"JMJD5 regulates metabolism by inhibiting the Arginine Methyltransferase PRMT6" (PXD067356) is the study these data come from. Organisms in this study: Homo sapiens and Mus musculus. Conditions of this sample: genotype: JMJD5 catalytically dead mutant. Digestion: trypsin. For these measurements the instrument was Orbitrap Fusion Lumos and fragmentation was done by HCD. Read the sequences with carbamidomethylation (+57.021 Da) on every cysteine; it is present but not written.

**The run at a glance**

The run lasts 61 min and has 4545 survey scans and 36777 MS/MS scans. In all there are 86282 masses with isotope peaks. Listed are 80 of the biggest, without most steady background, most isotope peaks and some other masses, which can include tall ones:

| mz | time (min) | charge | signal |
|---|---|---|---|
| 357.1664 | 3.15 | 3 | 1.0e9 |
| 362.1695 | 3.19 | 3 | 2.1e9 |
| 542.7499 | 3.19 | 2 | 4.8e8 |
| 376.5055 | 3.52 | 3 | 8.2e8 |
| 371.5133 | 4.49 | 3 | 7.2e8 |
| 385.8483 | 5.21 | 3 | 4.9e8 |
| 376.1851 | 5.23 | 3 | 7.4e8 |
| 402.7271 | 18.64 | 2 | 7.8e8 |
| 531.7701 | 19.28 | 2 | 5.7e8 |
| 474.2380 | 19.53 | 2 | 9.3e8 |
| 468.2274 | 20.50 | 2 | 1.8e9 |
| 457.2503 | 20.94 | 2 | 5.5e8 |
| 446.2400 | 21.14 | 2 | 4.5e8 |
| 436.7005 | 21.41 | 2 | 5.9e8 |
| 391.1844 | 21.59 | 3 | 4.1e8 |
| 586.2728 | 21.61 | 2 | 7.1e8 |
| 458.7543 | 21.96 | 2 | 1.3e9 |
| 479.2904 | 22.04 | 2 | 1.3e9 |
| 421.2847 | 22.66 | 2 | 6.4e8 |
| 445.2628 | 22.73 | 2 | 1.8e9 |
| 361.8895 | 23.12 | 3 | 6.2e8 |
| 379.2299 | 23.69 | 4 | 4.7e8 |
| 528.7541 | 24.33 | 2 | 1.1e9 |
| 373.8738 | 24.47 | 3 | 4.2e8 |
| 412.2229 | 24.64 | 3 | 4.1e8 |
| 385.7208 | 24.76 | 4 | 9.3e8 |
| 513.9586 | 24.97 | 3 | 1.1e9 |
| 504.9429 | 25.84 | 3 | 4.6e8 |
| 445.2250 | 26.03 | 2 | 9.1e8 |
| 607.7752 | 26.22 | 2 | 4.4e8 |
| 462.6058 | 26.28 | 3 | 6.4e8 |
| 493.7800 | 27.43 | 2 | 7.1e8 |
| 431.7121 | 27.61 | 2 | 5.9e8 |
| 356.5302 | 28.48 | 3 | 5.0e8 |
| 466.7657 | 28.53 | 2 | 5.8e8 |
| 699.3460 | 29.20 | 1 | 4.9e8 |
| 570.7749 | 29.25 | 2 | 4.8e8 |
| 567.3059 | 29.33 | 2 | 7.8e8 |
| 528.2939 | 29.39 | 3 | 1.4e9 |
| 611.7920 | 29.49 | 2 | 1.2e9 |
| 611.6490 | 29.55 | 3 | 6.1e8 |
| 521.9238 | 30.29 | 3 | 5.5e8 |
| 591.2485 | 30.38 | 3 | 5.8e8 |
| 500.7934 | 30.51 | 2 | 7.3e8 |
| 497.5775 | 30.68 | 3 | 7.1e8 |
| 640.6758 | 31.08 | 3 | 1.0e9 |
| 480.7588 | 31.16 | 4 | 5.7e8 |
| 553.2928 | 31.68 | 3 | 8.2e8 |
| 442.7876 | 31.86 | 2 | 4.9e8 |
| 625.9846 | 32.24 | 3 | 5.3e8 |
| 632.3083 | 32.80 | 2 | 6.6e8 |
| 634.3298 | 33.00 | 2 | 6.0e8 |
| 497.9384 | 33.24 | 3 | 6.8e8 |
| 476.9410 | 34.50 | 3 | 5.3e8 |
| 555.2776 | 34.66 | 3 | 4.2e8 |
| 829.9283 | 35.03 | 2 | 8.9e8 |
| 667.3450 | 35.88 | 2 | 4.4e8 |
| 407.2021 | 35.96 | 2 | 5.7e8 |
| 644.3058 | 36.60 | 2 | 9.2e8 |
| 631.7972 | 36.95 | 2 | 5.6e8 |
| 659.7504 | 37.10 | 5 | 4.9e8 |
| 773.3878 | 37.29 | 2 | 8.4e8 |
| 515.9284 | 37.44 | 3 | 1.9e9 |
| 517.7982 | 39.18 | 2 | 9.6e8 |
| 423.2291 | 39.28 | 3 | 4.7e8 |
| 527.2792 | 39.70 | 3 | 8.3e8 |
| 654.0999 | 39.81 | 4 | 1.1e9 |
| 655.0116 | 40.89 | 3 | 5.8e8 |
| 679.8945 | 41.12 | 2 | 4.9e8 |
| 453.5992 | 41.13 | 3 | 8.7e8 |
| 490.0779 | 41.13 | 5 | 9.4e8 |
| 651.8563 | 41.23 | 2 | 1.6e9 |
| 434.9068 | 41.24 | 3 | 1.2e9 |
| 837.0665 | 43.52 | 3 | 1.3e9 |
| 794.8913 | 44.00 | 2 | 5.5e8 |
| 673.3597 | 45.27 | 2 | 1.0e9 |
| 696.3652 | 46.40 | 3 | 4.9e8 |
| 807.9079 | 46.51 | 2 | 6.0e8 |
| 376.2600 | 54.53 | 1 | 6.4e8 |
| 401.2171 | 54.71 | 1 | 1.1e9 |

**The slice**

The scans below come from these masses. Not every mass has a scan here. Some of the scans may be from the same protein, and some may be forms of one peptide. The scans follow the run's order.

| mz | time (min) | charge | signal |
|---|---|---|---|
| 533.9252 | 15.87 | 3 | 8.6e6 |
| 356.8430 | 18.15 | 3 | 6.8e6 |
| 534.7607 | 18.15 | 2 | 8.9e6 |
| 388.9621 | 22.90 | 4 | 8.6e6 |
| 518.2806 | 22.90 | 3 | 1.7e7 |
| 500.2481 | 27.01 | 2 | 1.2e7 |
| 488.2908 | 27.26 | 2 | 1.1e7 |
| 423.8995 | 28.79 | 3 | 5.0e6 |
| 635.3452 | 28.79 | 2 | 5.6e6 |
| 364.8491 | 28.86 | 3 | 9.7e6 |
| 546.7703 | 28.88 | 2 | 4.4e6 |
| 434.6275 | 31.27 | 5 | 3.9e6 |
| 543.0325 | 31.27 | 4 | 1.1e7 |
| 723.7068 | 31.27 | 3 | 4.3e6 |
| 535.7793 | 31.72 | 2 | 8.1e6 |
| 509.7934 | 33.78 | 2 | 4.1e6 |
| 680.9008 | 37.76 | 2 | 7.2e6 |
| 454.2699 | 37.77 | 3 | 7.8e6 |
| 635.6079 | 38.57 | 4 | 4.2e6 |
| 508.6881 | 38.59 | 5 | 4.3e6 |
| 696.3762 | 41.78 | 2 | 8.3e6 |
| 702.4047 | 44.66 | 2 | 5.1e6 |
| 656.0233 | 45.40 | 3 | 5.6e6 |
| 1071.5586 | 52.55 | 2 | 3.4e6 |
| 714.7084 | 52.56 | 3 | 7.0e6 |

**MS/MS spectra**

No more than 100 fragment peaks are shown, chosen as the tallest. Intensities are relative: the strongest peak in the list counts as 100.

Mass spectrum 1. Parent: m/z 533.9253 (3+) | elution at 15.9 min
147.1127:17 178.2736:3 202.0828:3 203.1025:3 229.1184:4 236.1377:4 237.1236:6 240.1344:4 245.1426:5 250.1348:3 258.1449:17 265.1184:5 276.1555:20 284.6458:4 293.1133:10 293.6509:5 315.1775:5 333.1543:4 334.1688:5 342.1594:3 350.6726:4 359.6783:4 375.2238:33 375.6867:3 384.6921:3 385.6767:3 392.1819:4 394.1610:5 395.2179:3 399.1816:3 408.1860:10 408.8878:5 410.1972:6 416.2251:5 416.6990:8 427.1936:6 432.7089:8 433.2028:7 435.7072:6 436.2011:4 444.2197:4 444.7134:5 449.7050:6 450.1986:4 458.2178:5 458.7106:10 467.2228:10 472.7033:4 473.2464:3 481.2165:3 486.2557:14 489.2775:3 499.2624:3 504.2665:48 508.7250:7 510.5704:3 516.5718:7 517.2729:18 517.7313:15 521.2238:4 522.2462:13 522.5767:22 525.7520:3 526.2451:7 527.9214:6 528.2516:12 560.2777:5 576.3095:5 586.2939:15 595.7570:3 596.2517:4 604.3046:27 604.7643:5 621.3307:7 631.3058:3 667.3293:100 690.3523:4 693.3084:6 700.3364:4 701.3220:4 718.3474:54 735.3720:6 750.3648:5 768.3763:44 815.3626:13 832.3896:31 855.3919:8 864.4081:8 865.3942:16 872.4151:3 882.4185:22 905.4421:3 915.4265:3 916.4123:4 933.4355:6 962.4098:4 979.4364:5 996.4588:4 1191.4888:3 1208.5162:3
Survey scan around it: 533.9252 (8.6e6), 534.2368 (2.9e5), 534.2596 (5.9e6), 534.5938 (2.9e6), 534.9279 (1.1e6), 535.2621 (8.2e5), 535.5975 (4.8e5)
Plausible peptides: {"GTRTTSNNTYEVEK": "very strong, 99%"}
Source protein: DNA-directed RNA polymerase III subunit RPC1 (POLR3A, O14802)
Peak assignments: 147.1127 -> y1; 276.1555 -> y2; 375.2238 -> y3; 504.2665 -> y4; 667.3293 -> y5; 334.1688 -> y5++; 768.3763 -> y6; 384.6921 -> y6++; 882.4185 -> y7; 996.4588 -> y8; 315.1775 -> b3; 416.2251 -> b4; 517.2729 -> b5; 604.3046 -> b6; 718.3474 -> b7; 359.6783 -> b7++; 832.3896 -> b8; 416.6990 -> b8++; 933.4355 -> b9; 467.2228 -> b9++; 258.1449 -> y2-H2O; 486.2557 -> y4-H2O; 750.3648 -> y6-H2O; 375.6867 -> y6-H2O++; 864.4081 -> y7-H2O; 865.3942 -> y7-NH3; 432.7089 -> y7-H2O++; 433.2028 -> y7-NH3++; 979.4364 -> y8-NH3; 499.2624 -> b5-H2O; 250.1348 -> b5-H2O++; 586.2939 -> b6-H2O; 293.6509 -> b6-H2O++; 700.3364 -> b7-H2O; 701.3220 -> b7-NH3; 350.6726 -> b7-H2O++; 815.3626 -> b8-NH3; 408.1860 -> b8-NH3++; 915.4265 -> b9-H2O; 916.4123 -> b9-NH3; 458.2178 -> b9-H2O++; 458.7106 -> b9-NH3++; 1208.5162 -> b11-NH3; 604.7643 -> b11-NH3++; 489.2775 -> a5; 576.3095 -> a6; 690.3523 -> a7; 905.4421 -> a9; 527.9214 -> p-H2O+++; 528.2516 -> p-NH3+++; 202.0828 -> internal SN; 203.1025 -> internal TT; 229.1184 -> internal EV; 237.1236 -> internal TY-CO; 265.1184 -> internal TY; 293.1133 -> internal YE; 392.1819 -> internal YEV; 394.1610 -> internal TYE; 521.2238 -> internal YEVE

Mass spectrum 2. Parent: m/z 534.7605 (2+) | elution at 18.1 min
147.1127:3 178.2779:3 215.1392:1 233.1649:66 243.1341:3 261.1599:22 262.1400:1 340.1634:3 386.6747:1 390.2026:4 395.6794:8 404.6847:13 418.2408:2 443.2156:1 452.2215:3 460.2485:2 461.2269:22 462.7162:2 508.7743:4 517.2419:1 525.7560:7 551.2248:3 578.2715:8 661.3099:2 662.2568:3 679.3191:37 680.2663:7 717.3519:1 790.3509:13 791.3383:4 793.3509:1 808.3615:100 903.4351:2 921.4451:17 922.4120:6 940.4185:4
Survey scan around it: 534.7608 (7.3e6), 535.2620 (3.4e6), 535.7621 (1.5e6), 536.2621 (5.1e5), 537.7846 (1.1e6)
Plausible peptides: {"FLETCRDK": "very strong, 99%"}
Source protein: DNA-directed RNA polymerase III subunit RPC1 (POLR3A, O14802)
Peak assignments: 147.1127 -> y1; 262.1400 -> y2; 418.2408 -> y3; 578.2715 -> y4; 679.3191 -> y5; 340.1634 -> y5++; 808.3615 -> y6; 404.6847 -> y6++; 921.4451 -> y7; 461.2269 -> y7++; 261.1599 -> b2; 390.2026 -> b3; 922.4120 -> b7; 661.3099 -> y5-H2O; 791.3383 -> y6-NH3; 903.4351 -> y7-H2O; 452.2215 -> y7-H2O++; 790.3509 -> b6-NH3; 395.6794 -> b6-NH3++; 233.1649 -> a2; 525.7560 -> p-H2O++; 215.1392 -> internal LE-CO; 243.1341 -> internal LE

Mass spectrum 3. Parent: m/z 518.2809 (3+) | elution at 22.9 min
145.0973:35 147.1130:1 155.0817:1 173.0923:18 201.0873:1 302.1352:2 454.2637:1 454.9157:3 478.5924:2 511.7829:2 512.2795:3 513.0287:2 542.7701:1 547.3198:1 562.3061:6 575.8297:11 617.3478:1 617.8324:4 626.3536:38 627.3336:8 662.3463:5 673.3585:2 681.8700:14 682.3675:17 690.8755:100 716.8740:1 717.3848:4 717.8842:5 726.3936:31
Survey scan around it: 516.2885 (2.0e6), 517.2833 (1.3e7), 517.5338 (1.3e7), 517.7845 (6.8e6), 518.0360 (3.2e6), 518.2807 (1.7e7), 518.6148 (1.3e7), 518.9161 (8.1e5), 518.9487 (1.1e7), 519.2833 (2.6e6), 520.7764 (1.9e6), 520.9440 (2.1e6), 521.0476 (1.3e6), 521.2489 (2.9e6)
Plausible peptides: {"TAETGYMQRRLVK": "very strong, 99%"}
Source protein: DNA-directed RNA polymerase III subunit RPC1 (POLR3A, O14802)
Peak assignments: 147.1130 -> y1; 547.3198 -> y8++; 575.8297 -> y9++; 626.3536 -> y10++; 690.8755 -> y11++; 726.3936 -> y12++; 173.0923 -> b2; 302.1352 -> b3; 617.3478 -> y10-H2O++; 681.8700 -> y11-H2O++; 682.3675 -> y11-NH3++; 717.3848 -> y12-H2O++; 717.8842 -> y12-NH3++; 155.0817 -> b2-H2O; 145.0973 -> a2; 512.2795 -> p-H2O+++; 201.0873 -> internal AE

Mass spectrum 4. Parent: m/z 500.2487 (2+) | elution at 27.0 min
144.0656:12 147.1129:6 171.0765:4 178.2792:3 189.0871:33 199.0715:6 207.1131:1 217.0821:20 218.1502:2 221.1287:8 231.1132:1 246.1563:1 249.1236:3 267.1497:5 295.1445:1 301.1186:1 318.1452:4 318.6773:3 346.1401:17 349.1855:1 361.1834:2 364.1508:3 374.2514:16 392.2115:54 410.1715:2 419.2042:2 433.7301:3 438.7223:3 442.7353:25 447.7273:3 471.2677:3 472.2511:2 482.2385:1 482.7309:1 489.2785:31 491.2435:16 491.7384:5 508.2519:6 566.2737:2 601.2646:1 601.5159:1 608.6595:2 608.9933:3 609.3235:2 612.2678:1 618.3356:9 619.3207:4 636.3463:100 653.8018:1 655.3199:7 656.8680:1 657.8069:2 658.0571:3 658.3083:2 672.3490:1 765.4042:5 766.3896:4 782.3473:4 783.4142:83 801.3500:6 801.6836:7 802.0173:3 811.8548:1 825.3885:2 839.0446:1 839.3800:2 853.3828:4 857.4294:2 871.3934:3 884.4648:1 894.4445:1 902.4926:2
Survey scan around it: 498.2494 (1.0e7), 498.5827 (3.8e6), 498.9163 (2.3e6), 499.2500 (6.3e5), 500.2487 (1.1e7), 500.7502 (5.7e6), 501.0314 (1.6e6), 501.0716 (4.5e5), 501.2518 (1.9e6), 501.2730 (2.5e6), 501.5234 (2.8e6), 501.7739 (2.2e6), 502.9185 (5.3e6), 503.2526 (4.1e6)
Plausible peptides: {"DTFFDRAK": "very strong, 99%"}
Source protein: DNA-directed RNA polymerase III subunit RPC1 (POLR3A, O14802)
Peak assignments: 147.1129 -> y1; 218.1502 -> y2; 374.2514 -> y3; 489.2785 -> y4; 636.3463 -> y5; 318.6773 -> y5++; 783.4142 -> y6; 392.2115 -> y6++; 884.4648 -> y7; 442.7353 -> y7++; 217.0821 -> b2; 364.1508 -> b3; 782.3473 -> b6; 853.3828 -> b7; 471.2677 -> y4-H2O; 472.2511 -> y4-NH3; 618.3356 -> y5-H2O; 619.3207 -> y5-NH3; 765.4042 -> y6-H2O; 766.3896 -> y6-NH3; 433.7301 -> y7-H2O++; 199.0715 -> b2-H2O; 346.1401 -> b3-H2O; 189.0871 -> a2; 825.3885 -> a7; 491.2435 -> p-H2O++; 491.7384 -> p-NH3++; 221.1287 -> internal TF-CO; 231.1132 -> internal TF-H2O; 249.1236 -> internal TF; 267.1497 -> internal FF-CO; 295.1445 -> internal FF; 410.1715 -> internal FFD; 419.2042 -> internal FDR; 566.2737 -> internal FFDR

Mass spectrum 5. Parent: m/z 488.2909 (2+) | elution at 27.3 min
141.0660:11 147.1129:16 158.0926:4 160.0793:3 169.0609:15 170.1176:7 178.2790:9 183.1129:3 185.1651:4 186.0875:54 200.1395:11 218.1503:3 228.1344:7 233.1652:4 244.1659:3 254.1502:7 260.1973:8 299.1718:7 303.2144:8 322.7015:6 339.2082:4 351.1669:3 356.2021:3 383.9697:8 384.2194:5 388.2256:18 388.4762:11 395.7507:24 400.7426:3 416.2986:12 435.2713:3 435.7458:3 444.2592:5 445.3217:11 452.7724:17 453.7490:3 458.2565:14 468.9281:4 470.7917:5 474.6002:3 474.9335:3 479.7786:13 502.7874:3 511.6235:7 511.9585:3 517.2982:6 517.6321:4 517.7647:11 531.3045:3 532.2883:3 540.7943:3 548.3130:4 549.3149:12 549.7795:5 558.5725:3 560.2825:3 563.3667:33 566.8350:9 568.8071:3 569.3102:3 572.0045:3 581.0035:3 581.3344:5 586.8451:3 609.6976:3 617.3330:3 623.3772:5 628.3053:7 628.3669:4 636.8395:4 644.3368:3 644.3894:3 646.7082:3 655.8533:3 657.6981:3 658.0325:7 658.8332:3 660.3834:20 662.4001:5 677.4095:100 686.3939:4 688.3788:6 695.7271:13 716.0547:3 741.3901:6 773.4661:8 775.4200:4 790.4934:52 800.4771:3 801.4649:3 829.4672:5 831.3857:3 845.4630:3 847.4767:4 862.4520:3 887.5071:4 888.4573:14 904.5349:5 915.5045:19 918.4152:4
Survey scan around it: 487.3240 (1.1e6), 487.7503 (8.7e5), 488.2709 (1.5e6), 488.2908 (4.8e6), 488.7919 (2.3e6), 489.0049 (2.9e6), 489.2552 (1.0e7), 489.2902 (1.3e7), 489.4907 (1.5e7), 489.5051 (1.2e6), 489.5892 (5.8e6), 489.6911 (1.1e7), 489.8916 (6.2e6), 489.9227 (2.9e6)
Plausible peptides: {"ANINFLRK": "very strong, 99%"}
Source protein: DNA-directed RNA polymerase III subunit RPC1 (POLR3A, O14802)
Peak assignments: 147.1129 -> y1; 303.2144 -> y2; 416.2986 -> y3; 563.3667 -> y4; 677.4095 -> y5; 339.2082 -> y5++; 790.4934 -> y6; 395.7507 -> y6++; 904.5349 -> y7; 452.7724 -> y7++; 186.0875 -> b2; 299.1718 -> b3; 560.2825 -> b5; 829.4672 -> b7; 660.3834 -> y5-NH3; 773.4661 -> y6-NH3; 887.5071 -> y7-NH3; 444.2592 -> y7-NH3++; 169.0609 -> b2-NH3; 158.0926 -> a2; 532.2883 -> a5; 479.7786 -> p-NH3++; 200.1395 -> internal NI-CO; 228.1344 -> internal NI; 531.3045 -> internal NFLR

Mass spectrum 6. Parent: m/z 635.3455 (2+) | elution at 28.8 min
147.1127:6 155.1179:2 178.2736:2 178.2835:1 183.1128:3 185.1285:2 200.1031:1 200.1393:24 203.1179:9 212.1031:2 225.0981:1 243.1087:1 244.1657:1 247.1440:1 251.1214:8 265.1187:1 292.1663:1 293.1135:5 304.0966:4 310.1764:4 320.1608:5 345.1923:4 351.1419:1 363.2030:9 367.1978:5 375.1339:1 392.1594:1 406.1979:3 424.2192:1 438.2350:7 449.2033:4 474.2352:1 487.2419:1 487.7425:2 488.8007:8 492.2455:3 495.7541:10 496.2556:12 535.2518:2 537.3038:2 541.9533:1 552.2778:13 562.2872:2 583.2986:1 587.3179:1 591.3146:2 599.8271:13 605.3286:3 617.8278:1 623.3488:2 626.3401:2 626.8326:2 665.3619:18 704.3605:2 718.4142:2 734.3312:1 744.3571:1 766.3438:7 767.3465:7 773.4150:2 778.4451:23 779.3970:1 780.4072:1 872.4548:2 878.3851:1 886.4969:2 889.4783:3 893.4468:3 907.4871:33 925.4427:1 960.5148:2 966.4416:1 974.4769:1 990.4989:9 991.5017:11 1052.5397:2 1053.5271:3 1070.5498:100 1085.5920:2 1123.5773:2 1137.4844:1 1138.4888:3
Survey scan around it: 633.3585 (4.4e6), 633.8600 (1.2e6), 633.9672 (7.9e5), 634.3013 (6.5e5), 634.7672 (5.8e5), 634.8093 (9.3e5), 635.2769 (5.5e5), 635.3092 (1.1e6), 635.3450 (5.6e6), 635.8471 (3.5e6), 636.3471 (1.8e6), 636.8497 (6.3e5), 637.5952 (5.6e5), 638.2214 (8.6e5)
Plausible peptides: {"AKYELLNAGYK": "very strong, 99%"}
Source protein: DNA-directed RNA polymerase III subunit RPC1 (POLR3A, O14802)
Peak assignments: 147.1127 -> y1; 310.1764 -> y2; 367.1978 -> y3; 438.2350 -> y4; 552.2778 -> y5; 665.3619 -> y6; 778.4451 -> y7; 907.4871 -> y8; 1070.5498 -> y9; 599.8271 -> y10++; 200.1393 -> b2; 363.2030 -> b3; 492.2455 -> b4; 605.3286 -> b5; 718.4142 -> b6; 960.5148 -> b9; 1123.5773 -> b10; 562.2872 -> b10++; 292.1663 -> y2-H2O; 535.2518 -> y5-NH3; 889.4783 -> y8-H2O; 1052.5397 -> y9-H2O; 1053.5271 -> y9-NH3; 591.3146 -> y10-NH3++; 183.1128 -> b2-NH3; 345.1923 -> b3-H2O; 474.2352 -> b4-H2O; 587.3179 -> b5-H2O; 626.3401 -> p-H2O++; 626.8326 -> p-NH3++; 243.1087 -> internal NAG; 265.1187 -> internal YE-CO; 293.1135 -> internal YE; 406.1979 -> internal YEL

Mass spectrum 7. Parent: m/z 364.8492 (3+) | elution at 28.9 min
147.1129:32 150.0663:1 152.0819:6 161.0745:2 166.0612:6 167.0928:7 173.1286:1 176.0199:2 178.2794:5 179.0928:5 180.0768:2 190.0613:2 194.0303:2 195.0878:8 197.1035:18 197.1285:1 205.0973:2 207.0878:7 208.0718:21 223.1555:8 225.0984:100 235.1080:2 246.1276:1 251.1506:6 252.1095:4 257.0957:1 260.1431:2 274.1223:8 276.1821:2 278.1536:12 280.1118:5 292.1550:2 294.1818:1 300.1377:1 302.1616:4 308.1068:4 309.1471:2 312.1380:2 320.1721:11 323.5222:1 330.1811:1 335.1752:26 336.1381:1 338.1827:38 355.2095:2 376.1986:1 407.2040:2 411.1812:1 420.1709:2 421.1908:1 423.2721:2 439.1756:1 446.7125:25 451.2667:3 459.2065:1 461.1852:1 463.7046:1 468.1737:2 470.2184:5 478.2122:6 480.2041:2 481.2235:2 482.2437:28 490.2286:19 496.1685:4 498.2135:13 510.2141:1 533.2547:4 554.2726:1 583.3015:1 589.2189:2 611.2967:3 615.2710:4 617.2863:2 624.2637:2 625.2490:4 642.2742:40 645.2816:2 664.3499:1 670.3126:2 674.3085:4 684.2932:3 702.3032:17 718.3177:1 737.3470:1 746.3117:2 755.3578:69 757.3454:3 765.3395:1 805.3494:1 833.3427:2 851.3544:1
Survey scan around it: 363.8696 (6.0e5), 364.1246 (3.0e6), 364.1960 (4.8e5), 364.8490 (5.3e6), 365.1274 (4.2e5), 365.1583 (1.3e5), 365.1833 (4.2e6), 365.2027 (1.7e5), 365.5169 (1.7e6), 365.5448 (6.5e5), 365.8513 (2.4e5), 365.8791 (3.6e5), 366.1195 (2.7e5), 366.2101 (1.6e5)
Plausible peptides: {"ISHICFGMK": "very strong, 99%"}
Source protein: DNA-directed RNA polymerase III subunit RPC1 (POLR3A, O14802)
Peak assignments: 147.1129 -> y1; 278.1536 -> y2; 335.1752 -> y3; 482.2437 -> y4; 642.2742 -> y5; 755.3578 -> y6; 446.7125 -> y7++; 490.2286 -> y8++; 338.1827 -> b3; 451.2667 -> b4; 611.2967 -> b5; 260.1431 -> y2-H2O; 625.2490 -> y5-NH3; 481.2235 -> y8-H2O++; 320.1721 -> b3-H2O; 173.1286 -> a2; 423.2721 -> a4; 583.3015 -> a5; 197.1035 -> internal SH-CO; 205.0973 -> internal FG; 207.0878 -> internal SH-H2O; 223.1555 -> internal HI-CO; 225.0984 -> internal SH; 246.1276 -> internal IC-CO; 251.1506 -> internal HI; 274.1223 -> internal IC; 280.1118 -> internal CF-CO; 308.1068 -> internal CF; 336.1381 -> internal FGM; 411.1812 -> internal HIC; 421.1908 -> internal ICF; 478.2122 -> internal ICFG; 496.1685 -> internal CFGM; 498.2135 -> internal SHIC

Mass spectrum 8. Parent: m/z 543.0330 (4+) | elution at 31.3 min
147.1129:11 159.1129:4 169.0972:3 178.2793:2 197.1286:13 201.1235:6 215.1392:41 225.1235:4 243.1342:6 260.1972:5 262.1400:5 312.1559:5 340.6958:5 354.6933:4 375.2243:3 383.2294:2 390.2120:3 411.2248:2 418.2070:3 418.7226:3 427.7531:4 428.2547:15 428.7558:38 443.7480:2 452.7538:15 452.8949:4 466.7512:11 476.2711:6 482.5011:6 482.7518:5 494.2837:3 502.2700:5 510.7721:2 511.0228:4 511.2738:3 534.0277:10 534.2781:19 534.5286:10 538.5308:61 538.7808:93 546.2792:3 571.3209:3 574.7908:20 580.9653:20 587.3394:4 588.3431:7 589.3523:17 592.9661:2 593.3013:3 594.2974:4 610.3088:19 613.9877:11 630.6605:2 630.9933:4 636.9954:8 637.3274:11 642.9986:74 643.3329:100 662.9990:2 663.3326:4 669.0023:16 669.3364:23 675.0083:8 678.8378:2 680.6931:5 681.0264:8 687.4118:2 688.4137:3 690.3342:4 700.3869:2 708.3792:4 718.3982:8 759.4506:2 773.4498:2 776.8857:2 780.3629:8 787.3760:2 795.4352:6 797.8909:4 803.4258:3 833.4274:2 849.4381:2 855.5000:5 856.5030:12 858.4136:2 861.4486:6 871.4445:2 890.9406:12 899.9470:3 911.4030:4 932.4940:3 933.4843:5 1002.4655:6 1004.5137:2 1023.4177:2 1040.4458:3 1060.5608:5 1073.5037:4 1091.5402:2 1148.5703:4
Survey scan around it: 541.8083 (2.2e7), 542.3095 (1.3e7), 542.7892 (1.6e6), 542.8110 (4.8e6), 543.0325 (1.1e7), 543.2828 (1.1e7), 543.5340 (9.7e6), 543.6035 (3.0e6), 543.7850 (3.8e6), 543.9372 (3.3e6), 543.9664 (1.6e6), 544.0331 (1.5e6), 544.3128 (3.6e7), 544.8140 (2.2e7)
Plausible peptides: {"ELSVIRDHAGSACLRELDK": "very strong, 99%"}
Source protein: DNA-directed RNA polymerase III subunit RPC1 (POLR3A, O14802)
Peak assignments: 147.1129 -> y1; 262.1400 -> y2; 375.2243 -> y3; 773.4498 -> y6; 933.4843 -> y7; 1004.5137 -> y8; 546.2792 -> y9++; 1148.5703 -> y10; 574.7908 -> y10++; 610.3088 -> y11++; 678.8378 -> y12++; 452.8949 -> y12+++; 580.9653 -> y15+++; 613.9877 -> y16+++; 642.9986 -> y17+++; 482.5011 -> y17++++; 680.6931 -> y18+++; 510.7721 -> y18++++; 243.1342 -> b2; 511.2738 -> b9++; 833.4274 -> b15++; 675.0083 -> b18+++; 225.1235 -> b2-H2O; 312.1559 -> b3-H2O; 411.2248 -> b4-H2O; 795.4352 -> b7-H2O; 932.4940 -> b8-H2O; 466.7512 -> b8-H2O++; 502.2700 -> b9-H2O++; 1060.5608 -> b10-H2O; 215.1392 -> a2; 538.5308 -> p-H2O++++; 538.7808 -> p-NH3++++; 201.1235 -> internal LS; 482.7518 -> y17++++ iso1; 511.0228 -> y18++++ iso1; 643.3329 -> y17+++ iso1; 681.0264 -> y18+++ iso1
Probably co-isolated: AQLHDTNMELTDLK/3 at m/z 543.60, with 260.1972 -> y2; 476.2711 -> y4; 589.3523 -> y5; 718.3982 -> y6; 780.3629 -> b7; 849.4381 -> y7; 911.4030 -> b8; 1040.4458 -> b9

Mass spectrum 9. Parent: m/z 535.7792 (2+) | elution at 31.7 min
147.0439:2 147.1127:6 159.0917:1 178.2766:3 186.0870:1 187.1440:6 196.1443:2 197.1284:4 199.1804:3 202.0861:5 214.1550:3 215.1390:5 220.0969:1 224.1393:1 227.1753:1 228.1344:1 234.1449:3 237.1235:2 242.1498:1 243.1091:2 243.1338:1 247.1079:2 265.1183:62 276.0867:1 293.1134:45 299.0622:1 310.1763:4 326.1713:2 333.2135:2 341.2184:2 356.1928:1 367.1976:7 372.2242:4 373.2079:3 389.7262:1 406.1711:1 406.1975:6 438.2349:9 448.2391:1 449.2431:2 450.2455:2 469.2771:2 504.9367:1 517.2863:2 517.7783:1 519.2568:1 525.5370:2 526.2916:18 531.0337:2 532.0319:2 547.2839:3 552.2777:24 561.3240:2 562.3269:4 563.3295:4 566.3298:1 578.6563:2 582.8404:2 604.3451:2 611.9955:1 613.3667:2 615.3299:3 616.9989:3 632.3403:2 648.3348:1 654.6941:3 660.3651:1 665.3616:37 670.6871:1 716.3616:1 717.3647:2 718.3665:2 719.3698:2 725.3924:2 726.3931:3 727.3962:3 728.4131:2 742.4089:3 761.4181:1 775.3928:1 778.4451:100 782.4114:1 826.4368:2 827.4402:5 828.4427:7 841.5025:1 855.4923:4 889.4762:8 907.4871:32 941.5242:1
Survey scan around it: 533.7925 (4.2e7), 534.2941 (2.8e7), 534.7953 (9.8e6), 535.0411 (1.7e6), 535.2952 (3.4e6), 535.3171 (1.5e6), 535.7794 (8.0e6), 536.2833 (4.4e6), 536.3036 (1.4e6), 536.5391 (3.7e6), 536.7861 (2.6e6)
Relative to scan 6, the neutral mass is about 199.13 Da lighter. The peaks in common include that scan's y1, y2, y3, y4, y5, y6, y7 and y8. Moved by the same mass: that scan's b4 to 293.1134 (b2 here), b5 to 406.1975 (b3 here).
Plausible peptides: {"YELLNAGYK": "very strong, 99%"}
Source protein: DNA-directed RNA polymerase III subunit RPC1 (POLR3A, O14802)
Peak assignments: 147.1127 -> y1; 310.1763 -> y2; 367.1976 -> y3; 438.2349 -> y4; 552.2777 -> y5; 665.3616 -> y6; 778.4451 -> y7; 389.7262 -> y7++; 907.4871 -> y8; 293.1134 -> b2; 406.1975 -> b3; 648.3348 -> y6-NH3; 761.4181 -> y7-NH3; 889.4762 -> y8-H2O; 265.1183 -> a2; 186.0870 -> internal NA; 199.1804 -> internal LL-CO; 215.1390 -> internal EL-CO; 227.1753 -> internal LL; 228.1344 -> internal LN; 243.1091 -> internal NAG; 243.1338 -> internal EL; 341.2184 -> internal LLN; 356.1928 -> internal LNAG; 406.1711 -> internal NAGY

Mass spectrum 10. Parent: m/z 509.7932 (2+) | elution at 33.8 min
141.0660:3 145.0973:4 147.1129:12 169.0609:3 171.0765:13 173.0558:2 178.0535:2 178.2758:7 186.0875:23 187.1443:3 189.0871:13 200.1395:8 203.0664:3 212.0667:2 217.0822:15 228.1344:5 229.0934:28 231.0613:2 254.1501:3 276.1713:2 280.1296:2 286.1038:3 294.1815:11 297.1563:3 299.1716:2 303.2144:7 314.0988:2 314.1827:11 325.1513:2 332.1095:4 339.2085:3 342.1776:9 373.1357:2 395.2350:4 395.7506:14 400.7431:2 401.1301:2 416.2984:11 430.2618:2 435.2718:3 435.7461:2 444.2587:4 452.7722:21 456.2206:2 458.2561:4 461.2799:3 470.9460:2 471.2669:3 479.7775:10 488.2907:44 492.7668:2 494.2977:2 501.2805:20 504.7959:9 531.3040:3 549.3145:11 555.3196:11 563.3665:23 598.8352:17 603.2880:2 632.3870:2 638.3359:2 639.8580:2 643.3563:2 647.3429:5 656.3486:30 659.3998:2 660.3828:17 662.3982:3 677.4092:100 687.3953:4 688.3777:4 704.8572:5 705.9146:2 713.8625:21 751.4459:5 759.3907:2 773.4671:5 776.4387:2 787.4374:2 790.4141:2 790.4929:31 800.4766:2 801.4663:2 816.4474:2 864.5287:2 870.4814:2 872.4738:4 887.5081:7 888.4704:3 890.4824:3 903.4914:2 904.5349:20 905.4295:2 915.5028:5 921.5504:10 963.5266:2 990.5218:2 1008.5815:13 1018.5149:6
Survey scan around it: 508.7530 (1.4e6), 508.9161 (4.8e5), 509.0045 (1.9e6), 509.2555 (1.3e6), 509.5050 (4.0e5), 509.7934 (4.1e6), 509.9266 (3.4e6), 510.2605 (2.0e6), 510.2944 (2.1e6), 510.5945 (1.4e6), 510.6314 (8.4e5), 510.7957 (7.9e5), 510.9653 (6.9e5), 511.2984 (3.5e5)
Against scan 5, the neutral mass is about 43.00 Da heavier. Shared peaks include that scan's y3, y4, y5, y5++, y6, y6++, y7 and y7++. Shifted by that mass: scan 5's b2 to 229.0934, b3 to 342.1776, b5 to 603.2880, b7 to 872.4738.
Plausible peptides: {"[Carbamyl]-ANINFLRK": "strong, 85%", "other": "very weak, 15%"}
Source protein: DNA-directed RNA polymerase III subunit RPC1 (POLR3A, O14802)
Peak assignments: 147.1129 -> y1; 303.2144 -> y2; 416.2984 -> y3; 563.3665 -> y4; 677.4092 -> y5; 339.2085 -> y5++; 790.4929 -> y6; 395.7506 -> y6++; 904.5349 -> y7; 452.7722 -> y7++; 229.0934 -> b2; 342.1776 -> b3; 456.2206 -> b4; 603.2880 -> b5; 872.4738 -> b7; 660.3828 -> y5-NH3; 773.4671 -> y6-NH3; 887.5081 -> y7-NH3; 444.2587 -> y7-NH3++; 212.0667 -> b2-NH3; 325.1513 -> b3-NH3; 314.1827 -> a3; 501.2805 -> p-NH3++; 200.1395 -> internal NI-CO; 228.1344 -> internal NI; 488.2907 -> internal INFL; 531.3040 -> internal NFLR

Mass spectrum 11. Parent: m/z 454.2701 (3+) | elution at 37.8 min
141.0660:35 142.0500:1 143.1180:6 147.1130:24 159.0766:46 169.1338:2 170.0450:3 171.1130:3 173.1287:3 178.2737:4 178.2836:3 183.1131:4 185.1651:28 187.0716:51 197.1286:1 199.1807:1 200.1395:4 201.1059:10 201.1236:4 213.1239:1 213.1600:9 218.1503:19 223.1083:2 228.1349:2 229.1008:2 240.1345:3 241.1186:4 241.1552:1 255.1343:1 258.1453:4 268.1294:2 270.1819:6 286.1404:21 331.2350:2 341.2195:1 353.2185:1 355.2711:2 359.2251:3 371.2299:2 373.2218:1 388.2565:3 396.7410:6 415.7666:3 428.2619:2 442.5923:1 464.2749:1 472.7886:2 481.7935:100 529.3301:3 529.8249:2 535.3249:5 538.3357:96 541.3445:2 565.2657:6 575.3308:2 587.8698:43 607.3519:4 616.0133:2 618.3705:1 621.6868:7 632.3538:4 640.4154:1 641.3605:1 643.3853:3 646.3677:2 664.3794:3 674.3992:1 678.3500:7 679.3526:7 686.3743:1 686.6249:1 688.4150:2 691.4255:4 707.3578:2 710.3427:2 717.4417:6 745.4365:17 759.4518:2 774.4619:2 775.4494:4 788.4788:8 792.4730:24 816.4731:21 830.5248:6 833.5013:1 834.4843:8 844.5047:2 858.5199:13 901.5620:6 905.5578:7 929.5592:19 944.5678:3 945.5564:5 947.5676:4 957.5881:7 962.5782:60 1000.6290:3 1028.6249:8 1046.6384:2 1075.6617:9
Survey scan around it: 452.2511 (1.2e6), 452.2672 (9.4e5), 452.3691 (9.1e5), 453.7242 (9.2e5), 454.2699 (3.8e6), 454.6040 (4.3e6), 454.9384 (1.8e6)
Plausible peptides: {"GEVLGITRFGLAK": "very strong, 99%"}
Source protein: DNA-directed RNA polymerase III subunit RPC1 (POLR3A, O14802)
Peak assignments: 147.1130 -> y1; 218.1503 -> y2; 331.2350 -> y3; 388.2565 -> y4; 535.3249 -> y5; 691.4255 -> y6; 792.4730 -> y7; 396.7410 -> y7++; 905.5578 -> y8; 962.5782 -> y9; 481.7935 -> y9++; 1075.6617 -> y10; 538.3357 -> y10++; 359.2251 -> y10+++; 587.8698 -> y11++; 187.0716 -> b2; 286.1404 -> b3; 200.1395 -> y2-H2O; 201.1236 -> y2-NH3; 371.2299 -> y4-NH3; 674.3992 -> y6-NH3; 774.4619 -> y7-H2O; 775.4494 -> y7-NH3; 944.5678 -> y9-H2O; 945.5564 -> y9-NH3; 472.7886 -> y9-H2O++; 529.3301 -> y10-H2O++; 529.8249 -> y10-NH3++; 643.3853 -> y12-H2O++; 268.1294 -> b3-H2O; 159.0766 -> a2; 258.1453 -> a3; 143.1180 -> internal LG-CO; 171.1130 -> internal LG; 185.1651 -> internal VL-CO; 213.1600 -> internal VL; 270.1819 -> internal VLG; 428.2619 -> internal GITR

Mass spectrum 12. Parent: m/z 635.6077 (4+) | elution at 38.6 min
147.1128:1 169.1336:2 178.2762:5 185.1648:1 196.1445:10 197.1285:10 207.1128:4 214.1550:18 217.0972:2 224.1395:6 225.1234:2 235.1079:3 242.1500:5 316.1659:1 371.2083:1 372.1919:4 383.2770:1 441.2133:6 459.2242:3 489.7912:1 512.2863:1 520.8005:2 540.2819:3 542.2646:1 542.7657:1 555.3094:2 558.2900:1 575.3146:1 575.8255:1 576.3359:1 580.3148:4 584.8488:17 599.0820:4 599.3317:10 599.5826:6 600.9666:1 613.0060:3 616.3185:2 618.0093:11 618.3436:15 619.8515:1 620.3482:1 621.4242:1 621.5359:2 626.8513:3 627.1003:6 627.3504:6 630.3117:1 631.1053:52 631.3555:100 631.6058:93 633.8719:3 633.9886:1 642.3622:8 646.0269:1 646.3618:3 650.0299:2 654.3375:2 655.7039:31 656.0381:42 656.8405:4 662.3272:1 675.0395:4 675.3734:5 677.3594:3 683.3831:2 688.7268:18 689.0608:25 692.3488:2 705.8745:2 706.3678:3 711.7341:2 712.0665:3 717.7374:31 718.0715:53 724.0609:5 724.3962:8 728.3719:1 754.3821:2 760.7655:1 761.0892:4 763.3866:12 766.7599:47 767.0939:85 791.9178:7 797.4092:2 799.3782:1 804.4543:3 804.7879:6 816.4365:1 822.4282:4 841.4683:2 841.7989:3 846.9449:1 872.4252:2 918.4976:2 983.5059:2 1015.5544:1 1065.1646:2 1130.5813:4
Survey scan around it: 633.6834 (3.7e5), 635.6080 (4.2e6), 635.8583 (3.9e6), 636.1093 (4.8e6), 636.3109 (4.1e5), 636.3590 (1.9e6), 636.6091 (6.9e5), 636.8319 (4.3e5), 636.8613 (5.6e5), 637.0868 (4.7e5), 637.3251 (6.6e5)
Plausible peptides: {"QIFSVILRPSDDNPVRANLRTK": "very strong, 99%"}
Source protein: DNA-directed RNA polymerase III subunit RPC1 (POLR3A, O14802)
Peak assignments: 147.1128 -> y1; 584.8488 -> y10++; 642.3622 -> y11++; 580.3148 -> y15+++; 618.0093 -> y16+++; 655.7039 -> y17+++; 688.7268 -> y18+++; 717.7374 -> y19+++; 766.7599 -> y20+++; 804.4543 -> y21+++; 242.1500 -> b2; 575.3146 -> b5; 791.9178 -> b14++; 576.3359 -> y10-NH3++; 224.1395 -> b2-H2O; 225.1234 -> b2-NH3; 371.2083 -> b3-H2O; 372.1919 -> b3-NH3; 459.2242 -> b4-NH3; 558.2900 -> b5-NH3; 619.8515 -> b11-H2O++; 677.3594 -> b12-H2O++; 214.1550 -> a2; 631.1053 -> p-H2O++++; 631.3555 -> p-NH3++++; 169.1336 -> internal PV-CO; 197.1285 -> internal PV; 207.1128 -> internal FS-CO; 217.0972 -> internal FS-H2O; 235.1079 -> internal FS; 383.2770 -> internal ILR; 618.3436 -> y16+++ iso1; 620.3482 -> b11-H2O++ iso1; 631.6058 -> p-NH3++++ iso1; 656.0381 -> y17+++ iso1; 689.0608 -> y18+++ iso1; 718.0715 -> y19+++ iso1; 767.0939 -> y20+++ iso1; 804.7879 -> y21+++ iso1

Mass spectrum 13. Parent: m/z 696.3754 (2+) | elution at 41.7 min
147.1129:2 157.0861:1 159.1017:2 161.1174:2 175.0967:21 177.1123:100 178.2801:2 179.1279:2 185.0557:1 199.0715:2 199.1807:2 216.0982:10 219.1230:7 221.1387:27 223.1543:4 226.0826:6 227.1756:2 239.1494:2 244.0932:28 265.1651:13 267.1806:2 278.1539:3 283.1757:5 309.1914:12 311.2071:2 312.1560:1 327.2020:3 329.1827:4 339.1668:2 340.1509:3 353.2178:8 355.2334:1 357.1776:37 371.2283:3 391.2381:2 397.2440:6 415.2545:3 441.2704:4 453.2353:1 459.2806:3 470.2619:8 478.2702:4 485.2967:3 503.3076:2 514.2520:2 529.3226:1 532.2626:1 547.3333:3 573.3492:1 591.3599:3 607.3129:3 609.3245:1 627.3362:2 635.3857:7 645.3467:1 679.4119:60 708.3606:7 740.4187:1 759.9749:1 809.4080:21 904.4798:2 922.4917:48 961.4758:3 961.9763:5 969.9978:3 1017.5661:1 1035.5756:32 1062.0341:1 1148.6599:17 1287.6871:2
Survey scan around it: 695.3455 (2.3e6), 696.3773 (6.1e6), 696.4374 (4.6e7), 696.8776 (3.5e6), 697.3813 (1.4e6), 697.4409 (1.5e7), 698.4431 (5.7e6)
Plausible peptides: {"NELILTTESIMK": "very strong, 99%"}
Source protein: DNA-directed RNA polymerase III subunit RPC1 (POLR3A, O14802)
Peak assignments: 147.1129 -> y1; 278.1539 -> y2; 391.2381 -> y3; 478.2702 -> y4; 607.3129 -> y5; 708.3606 -> y6; 809.4080 -> y7; 922.4917 -> y8; 1035.5756 -> y9; 1148.6599 -> y10; 244.0932 -> b2; 357.1776 -> b3; 470.2619 -> b4; 904.4798 -> y8-H2O; 1017.5661 -> y9-H2O; 226.0826 -> b2-H2O; 339.1668 -> b3-H2O; 340.1509 -> b3-NH3; 453.2353 -> b4-NH3; 216.0982 -> a2; 329.1827 -> a3; 199.1807 -> internal LI-CO; 227.1756 -> internal LI

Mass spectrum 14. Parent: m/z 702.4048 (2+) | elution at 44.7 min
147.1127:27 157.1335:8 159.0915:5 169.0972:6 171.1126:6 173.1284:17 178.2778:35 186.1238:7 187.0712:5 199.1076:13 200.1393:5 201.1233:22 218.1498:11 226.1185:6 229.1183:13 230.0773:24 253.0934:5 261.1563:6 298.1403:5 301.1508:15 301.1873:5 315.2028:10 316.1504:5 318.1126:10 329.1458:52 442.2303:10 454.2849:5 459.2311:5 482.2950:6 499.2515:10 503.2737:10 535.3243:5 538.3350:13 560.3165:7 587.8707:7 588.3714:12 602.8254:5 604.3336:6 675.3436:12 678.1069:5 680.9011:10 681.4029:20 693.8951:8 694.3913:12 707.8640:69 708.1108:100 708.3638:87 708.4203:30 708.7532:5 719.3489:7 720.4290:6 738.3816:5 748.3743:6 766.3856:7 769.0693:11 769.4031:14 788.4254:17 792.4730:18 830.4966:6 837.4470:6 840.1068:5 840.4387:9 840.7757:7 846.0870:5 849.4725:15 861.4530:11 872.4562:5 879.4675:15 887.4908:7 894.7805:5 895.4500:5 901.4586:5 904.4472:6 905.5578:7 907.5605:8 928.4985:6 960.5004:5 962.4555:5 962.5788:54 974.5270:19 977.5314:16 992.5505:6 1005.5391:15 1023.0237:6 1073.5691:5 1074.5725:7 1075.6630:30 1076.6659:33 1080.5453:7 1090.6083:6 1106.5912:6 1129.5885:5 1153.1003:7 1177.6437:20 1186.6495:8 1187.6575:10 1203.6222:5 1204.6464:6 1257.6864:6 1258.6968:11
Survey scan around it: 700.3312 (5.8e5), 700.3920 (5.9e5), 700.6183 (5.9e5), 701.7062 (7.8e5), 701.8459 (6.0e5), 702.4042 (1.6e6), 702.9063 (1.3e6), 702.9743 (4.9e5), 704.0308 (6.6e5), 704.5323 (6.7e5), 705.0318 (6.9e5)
Compared with scan 11, the neutral mass is about 43.01 Da heavier. The peaks in common include that scan's y2, y5, y7, y8, y9, y10, y10++ and y11++. Moved by the same mass: that scan's b2 to 230.0773, b3 to 329.1458.
Plausible peptides: {"[Carbamyl]-GEVLGITRFGLAK": "strong, 85%", "other": "very weak, 15%"}
Source protein: DNA-directed RNA polymerase III subunit RPC1 (POLR3A, O14802)
Peak assignments: 147.1127 -> y1; 218.1498 -> y2; 535.3243 -> y5; 792.4730 -> y7; 905.5578 -> y8; 962.5788 -> y9; 1075.6630 -> y10; 538.3350 -> y10++; 587.8707 -> y11++; 230.0773 -> b2; 329.1458 -> b3; 442.2303 -> b4; 499.2515 -> b5; 1073.5691 -> b10; 1186.6495 -> b11; 1257.6864 -> b12; 200.1393 -> y2-H2O; 201.1233 -> y2-NH3; 301.1508 -> a3; 693.8951 -> p-NH3++; 694.3913 -> p-NH3++ iso1; 1076.6659 -> y10 iso1; 1187.6575 -> b11 iso1

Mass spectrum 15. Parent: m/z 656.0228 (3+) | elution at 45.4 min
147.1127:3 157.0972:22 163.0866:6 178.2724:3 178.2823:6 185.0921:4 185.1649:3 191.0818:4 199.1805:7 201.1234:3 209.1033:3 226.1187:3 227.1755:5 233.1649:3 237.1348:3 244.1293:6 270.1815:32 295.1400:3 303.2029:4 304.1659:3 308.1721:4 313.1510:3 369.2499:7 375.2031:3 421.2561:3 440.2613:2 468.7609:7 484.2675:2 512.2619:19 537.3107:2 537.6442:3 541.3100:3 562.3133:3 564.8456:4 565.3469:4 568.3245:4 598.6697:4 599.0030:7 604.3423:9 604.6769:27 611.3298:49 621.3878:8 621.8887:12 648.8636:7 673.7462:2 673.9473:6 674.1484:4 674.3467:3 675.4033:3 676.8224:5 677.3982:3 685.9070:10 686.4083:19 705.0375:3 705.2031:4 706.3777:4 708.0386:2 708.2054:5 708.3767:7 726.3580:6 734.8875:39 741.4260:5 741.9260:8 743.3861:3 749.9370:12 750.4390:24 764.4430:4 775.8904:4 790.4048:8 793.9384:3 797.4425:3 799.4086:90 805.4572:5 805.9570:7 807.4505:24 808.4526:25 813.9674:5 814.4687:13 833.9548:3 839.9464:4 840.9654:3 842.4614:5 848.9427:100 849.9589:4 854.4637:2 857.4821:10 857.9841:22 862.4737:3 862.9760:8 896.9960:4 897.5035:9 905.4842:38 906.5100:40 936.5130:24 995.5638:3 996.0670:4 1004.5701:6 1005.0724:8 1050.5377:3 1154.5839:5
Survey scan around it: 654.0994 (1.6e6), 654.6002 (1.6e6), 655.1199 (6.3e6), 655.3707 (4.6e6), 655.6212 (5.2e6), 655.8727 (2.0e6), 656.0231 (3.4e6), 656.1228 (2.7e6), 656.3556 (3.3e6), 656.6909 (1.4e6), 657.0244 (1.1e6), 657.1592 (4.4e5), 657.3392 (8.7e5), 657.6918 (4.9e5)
Plausible peptides: {"[Carbamyl]-LLVEGDNLRAVMATHGVK": "strong, 85%", "other": "very weak, 15%"}
Source protein: DNA-directed RNA polymerase III subunit RPC1 (POLR3A, O14802)
Peak assignments: 147.1127 -> y1; 303.2029 -> y3; 440.2613 -> y4; 541.3100 -> y5; 743.3861 -> y7; 842.4614 -> y8; 648.8636 -> y12++; 706.3777 -> y13++; 734.8875 -> y14++; 799.4086 -> y15++; 848.9427 -> y16++; 905.4842 -> y17++; 157.0972 -> b1; 270.1815 -> b2; 369.2499 -> b3; 726.3580 -> y7-NH3; 790.4048 -> y15-H2O++

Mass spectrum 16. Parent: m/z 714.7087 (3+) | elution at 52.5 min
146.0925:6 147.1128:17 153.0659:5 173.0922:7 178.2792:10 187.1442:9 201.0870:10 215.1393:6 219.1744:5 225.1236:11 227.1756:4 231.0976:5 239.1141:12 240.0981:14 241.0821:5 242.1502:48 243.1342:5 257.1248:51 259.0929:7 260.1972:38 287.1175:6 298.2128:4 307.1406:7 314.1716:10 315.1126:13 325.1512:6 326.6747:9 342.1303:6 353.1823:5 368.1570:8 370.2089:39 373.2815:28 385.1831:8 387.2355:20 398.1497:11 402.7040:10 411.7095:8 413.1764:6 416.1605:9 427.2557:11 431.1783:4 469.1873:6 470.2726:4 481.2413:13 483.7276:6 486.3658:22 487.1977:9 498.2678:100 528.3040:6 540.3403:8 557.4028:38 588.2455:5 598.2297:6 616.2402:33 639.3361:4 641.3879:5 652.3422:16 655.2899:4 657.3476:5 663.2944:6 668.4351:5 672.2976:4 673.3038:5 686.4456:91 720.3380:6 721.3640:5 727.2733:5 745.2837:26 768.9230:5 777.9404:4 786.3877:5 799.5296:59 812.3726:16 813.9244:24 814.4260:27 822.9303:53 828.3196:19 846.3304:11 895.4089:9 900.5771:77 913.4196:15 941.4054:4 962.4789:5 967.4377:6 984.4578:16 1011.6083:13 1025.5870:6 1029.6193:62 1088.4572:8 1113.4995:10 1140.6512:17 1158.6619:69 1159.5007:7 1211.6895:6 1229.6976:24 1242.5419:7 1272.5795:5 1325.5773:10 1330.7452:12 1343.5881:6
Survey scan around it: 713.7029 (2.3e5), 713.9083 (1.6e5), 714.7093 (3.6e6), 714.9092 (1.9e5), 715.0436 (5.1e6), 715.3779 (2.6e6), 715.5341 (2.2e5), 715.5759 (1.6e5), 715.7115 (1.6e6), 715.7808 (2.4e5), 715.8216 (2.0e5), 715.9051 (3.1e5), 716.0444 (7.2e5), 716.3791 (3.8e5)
Plausible peptides: {"LQQQPGCTAEETLEALILK": "very strong, 99%"}
Source protein: DNA-directed RNA polymerase III subunit RPC1 (POLR3A, O14802)
Peak assignments: 147.1128 -> y1; 260.1972 -> y2; 373.2815 -> y3; 187.1442 -> y3++; 486.3658 -> y4; 557.4028 -> y5; 686.4456 -> y6; 799.5296 -> y7; 900.5771 -> y8; 1029.6193 -> y9; 1158.6619 -> y10; 1229.6976 -> y11; 1330.7452 -> y12; 822.9303 -> y15++; 242.1502 -> b2; 370.2089 -> b3; 498.2678 -> b4; 652.3422 -> b6; 812.3726 -> b7; 913.4196 -> b8; 984.4578 -> b9; 1113.4995 -> b10; 1242.5419 -> b11; 1343.5881 -> b12; 668.4351 -> y6-H2O; 1011.6083 -> y9-H2O; 1140.6512 -> y10-H2O; 1211.6895 -> y11-H2O; 813.9244 -> y15-H2O++; 225.1236 -> b2-NH3; 353.1823 -> b3-NH3; 481.2413 -> b4-NH3; 895.4089 -> b8-H2O; 967.4377 -> b9-NH3; 1325.5773 -> b12-H2O; 470.2726 -> a4; 173.0922 -> internal TA; 201.0870 -> internal AE; 215.1393 -> internal TL; 227.1756 -> internal LI; 231.0976 -> internal ET; 241.0821 -> internal EE-H2O; 243.1342 -> internal LE; 257.1248 -> internal QQ; 259.0929 -> internal EE; 298.2128 -> internal ALI; 314.1716 -> internal LEA; 315.1126 -> internal PGC; 385.1831 -> internal QQQ; 416.1605 -> internal PGCT; 427.2557 -> internal LEAL; 431.1783 -> internal TAEE; 487.1977 -> internal PGCTA; 616.2402 -> internal PGCTAE; 814.4260 -> y15-H2O++ iso1

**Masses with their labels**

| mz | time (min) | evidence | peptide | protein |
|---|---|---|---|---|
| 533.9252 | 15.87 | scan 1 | GTRTTSNNTYEVEK | POLR3A |
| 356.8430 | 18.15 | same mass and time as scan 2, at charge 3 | FLETCRDK | POLR3A |
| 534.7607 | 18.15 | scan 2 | FLETCRDK | POLR3A |
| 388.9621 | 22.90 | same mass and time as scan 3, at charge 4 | TAETGYMQRRLVK | POLR3A |
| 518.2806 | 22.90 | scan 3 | TAETGYMQRRLVK | POLR3A |
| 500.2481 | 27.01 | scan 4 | DTFFDRAK | POLR3A |
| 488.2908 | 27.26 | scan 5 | ANINFLRK | POLR3A |
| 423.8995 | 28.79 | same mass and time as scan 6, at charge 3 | AKYELLNAGYK | POLR3A |
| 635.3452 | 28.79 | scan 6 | AKYELLNAGYK | POLR3A |
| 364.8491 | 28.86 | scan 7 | ISHICFGMK | POLR3A |
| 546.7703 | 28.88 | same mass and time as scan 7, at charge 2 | ISHICFGMK | POLR3A |
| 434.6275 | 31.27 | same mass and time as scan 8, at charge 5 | ELSVIRDHAGSACLRELDK | POLR3A |
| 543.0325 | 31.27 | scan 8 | ELSVIRDHAGSACLRELDK | POLR3A |
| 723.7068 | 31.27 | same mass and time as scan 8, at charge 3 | ELSVIRDHAGSACLRELDK | POLR3A |
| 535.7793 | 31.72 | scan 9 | YELLNAGYK | POLR3A |
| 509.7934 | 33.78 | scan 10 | [Carbamyl]-ANINFLRK | POLR3A |
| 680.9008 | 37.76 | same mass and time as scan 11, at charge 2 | GEVLGITRFGLAK | POLR3A |
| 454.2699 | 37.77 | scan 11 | GEVLGITRFGLAK | POLR3A |
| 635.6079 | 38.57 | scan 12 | QIFSVILRPSDDNPVRANLRTK | POLR3A |
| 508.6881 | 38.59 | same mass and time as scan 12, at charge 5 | QIFSVILRPSDDNPVRANLRTK | POLR3A |
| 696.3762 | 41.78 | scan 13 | NELILTTESIMK | POLR3A |
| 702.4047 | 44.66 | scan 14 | [Carbamyl]-GEVLGITRFGLAK | POLR3A |
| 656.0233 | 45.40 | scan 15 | [Carbamyl]-LLVEGDNLRAVMATHGVK | POLR3A |
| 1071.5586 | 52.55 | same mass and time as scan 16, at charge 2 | LQQQPGCTAEETLEALILK | POLR3A |
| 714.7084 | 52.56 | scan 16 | LQQQPGCTAEETLEALILK | POLR3A |

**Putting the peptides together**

- Scans 1, 2, 3, 4, 5, 6, 7, 8, 9, 10, 11, 12, 13, 14, 15 and 16: 14 peptides of DNA-directed RNA polymerase III subunit RPC1 (POLR3A, O14802). These scans cover residues 15-23, 399-406, 556-563, 599-620, 712-722, 736-773, 865-877, 943-954, 1014-1021, 1225-1256 and 1298-1310 of its 1390 residues.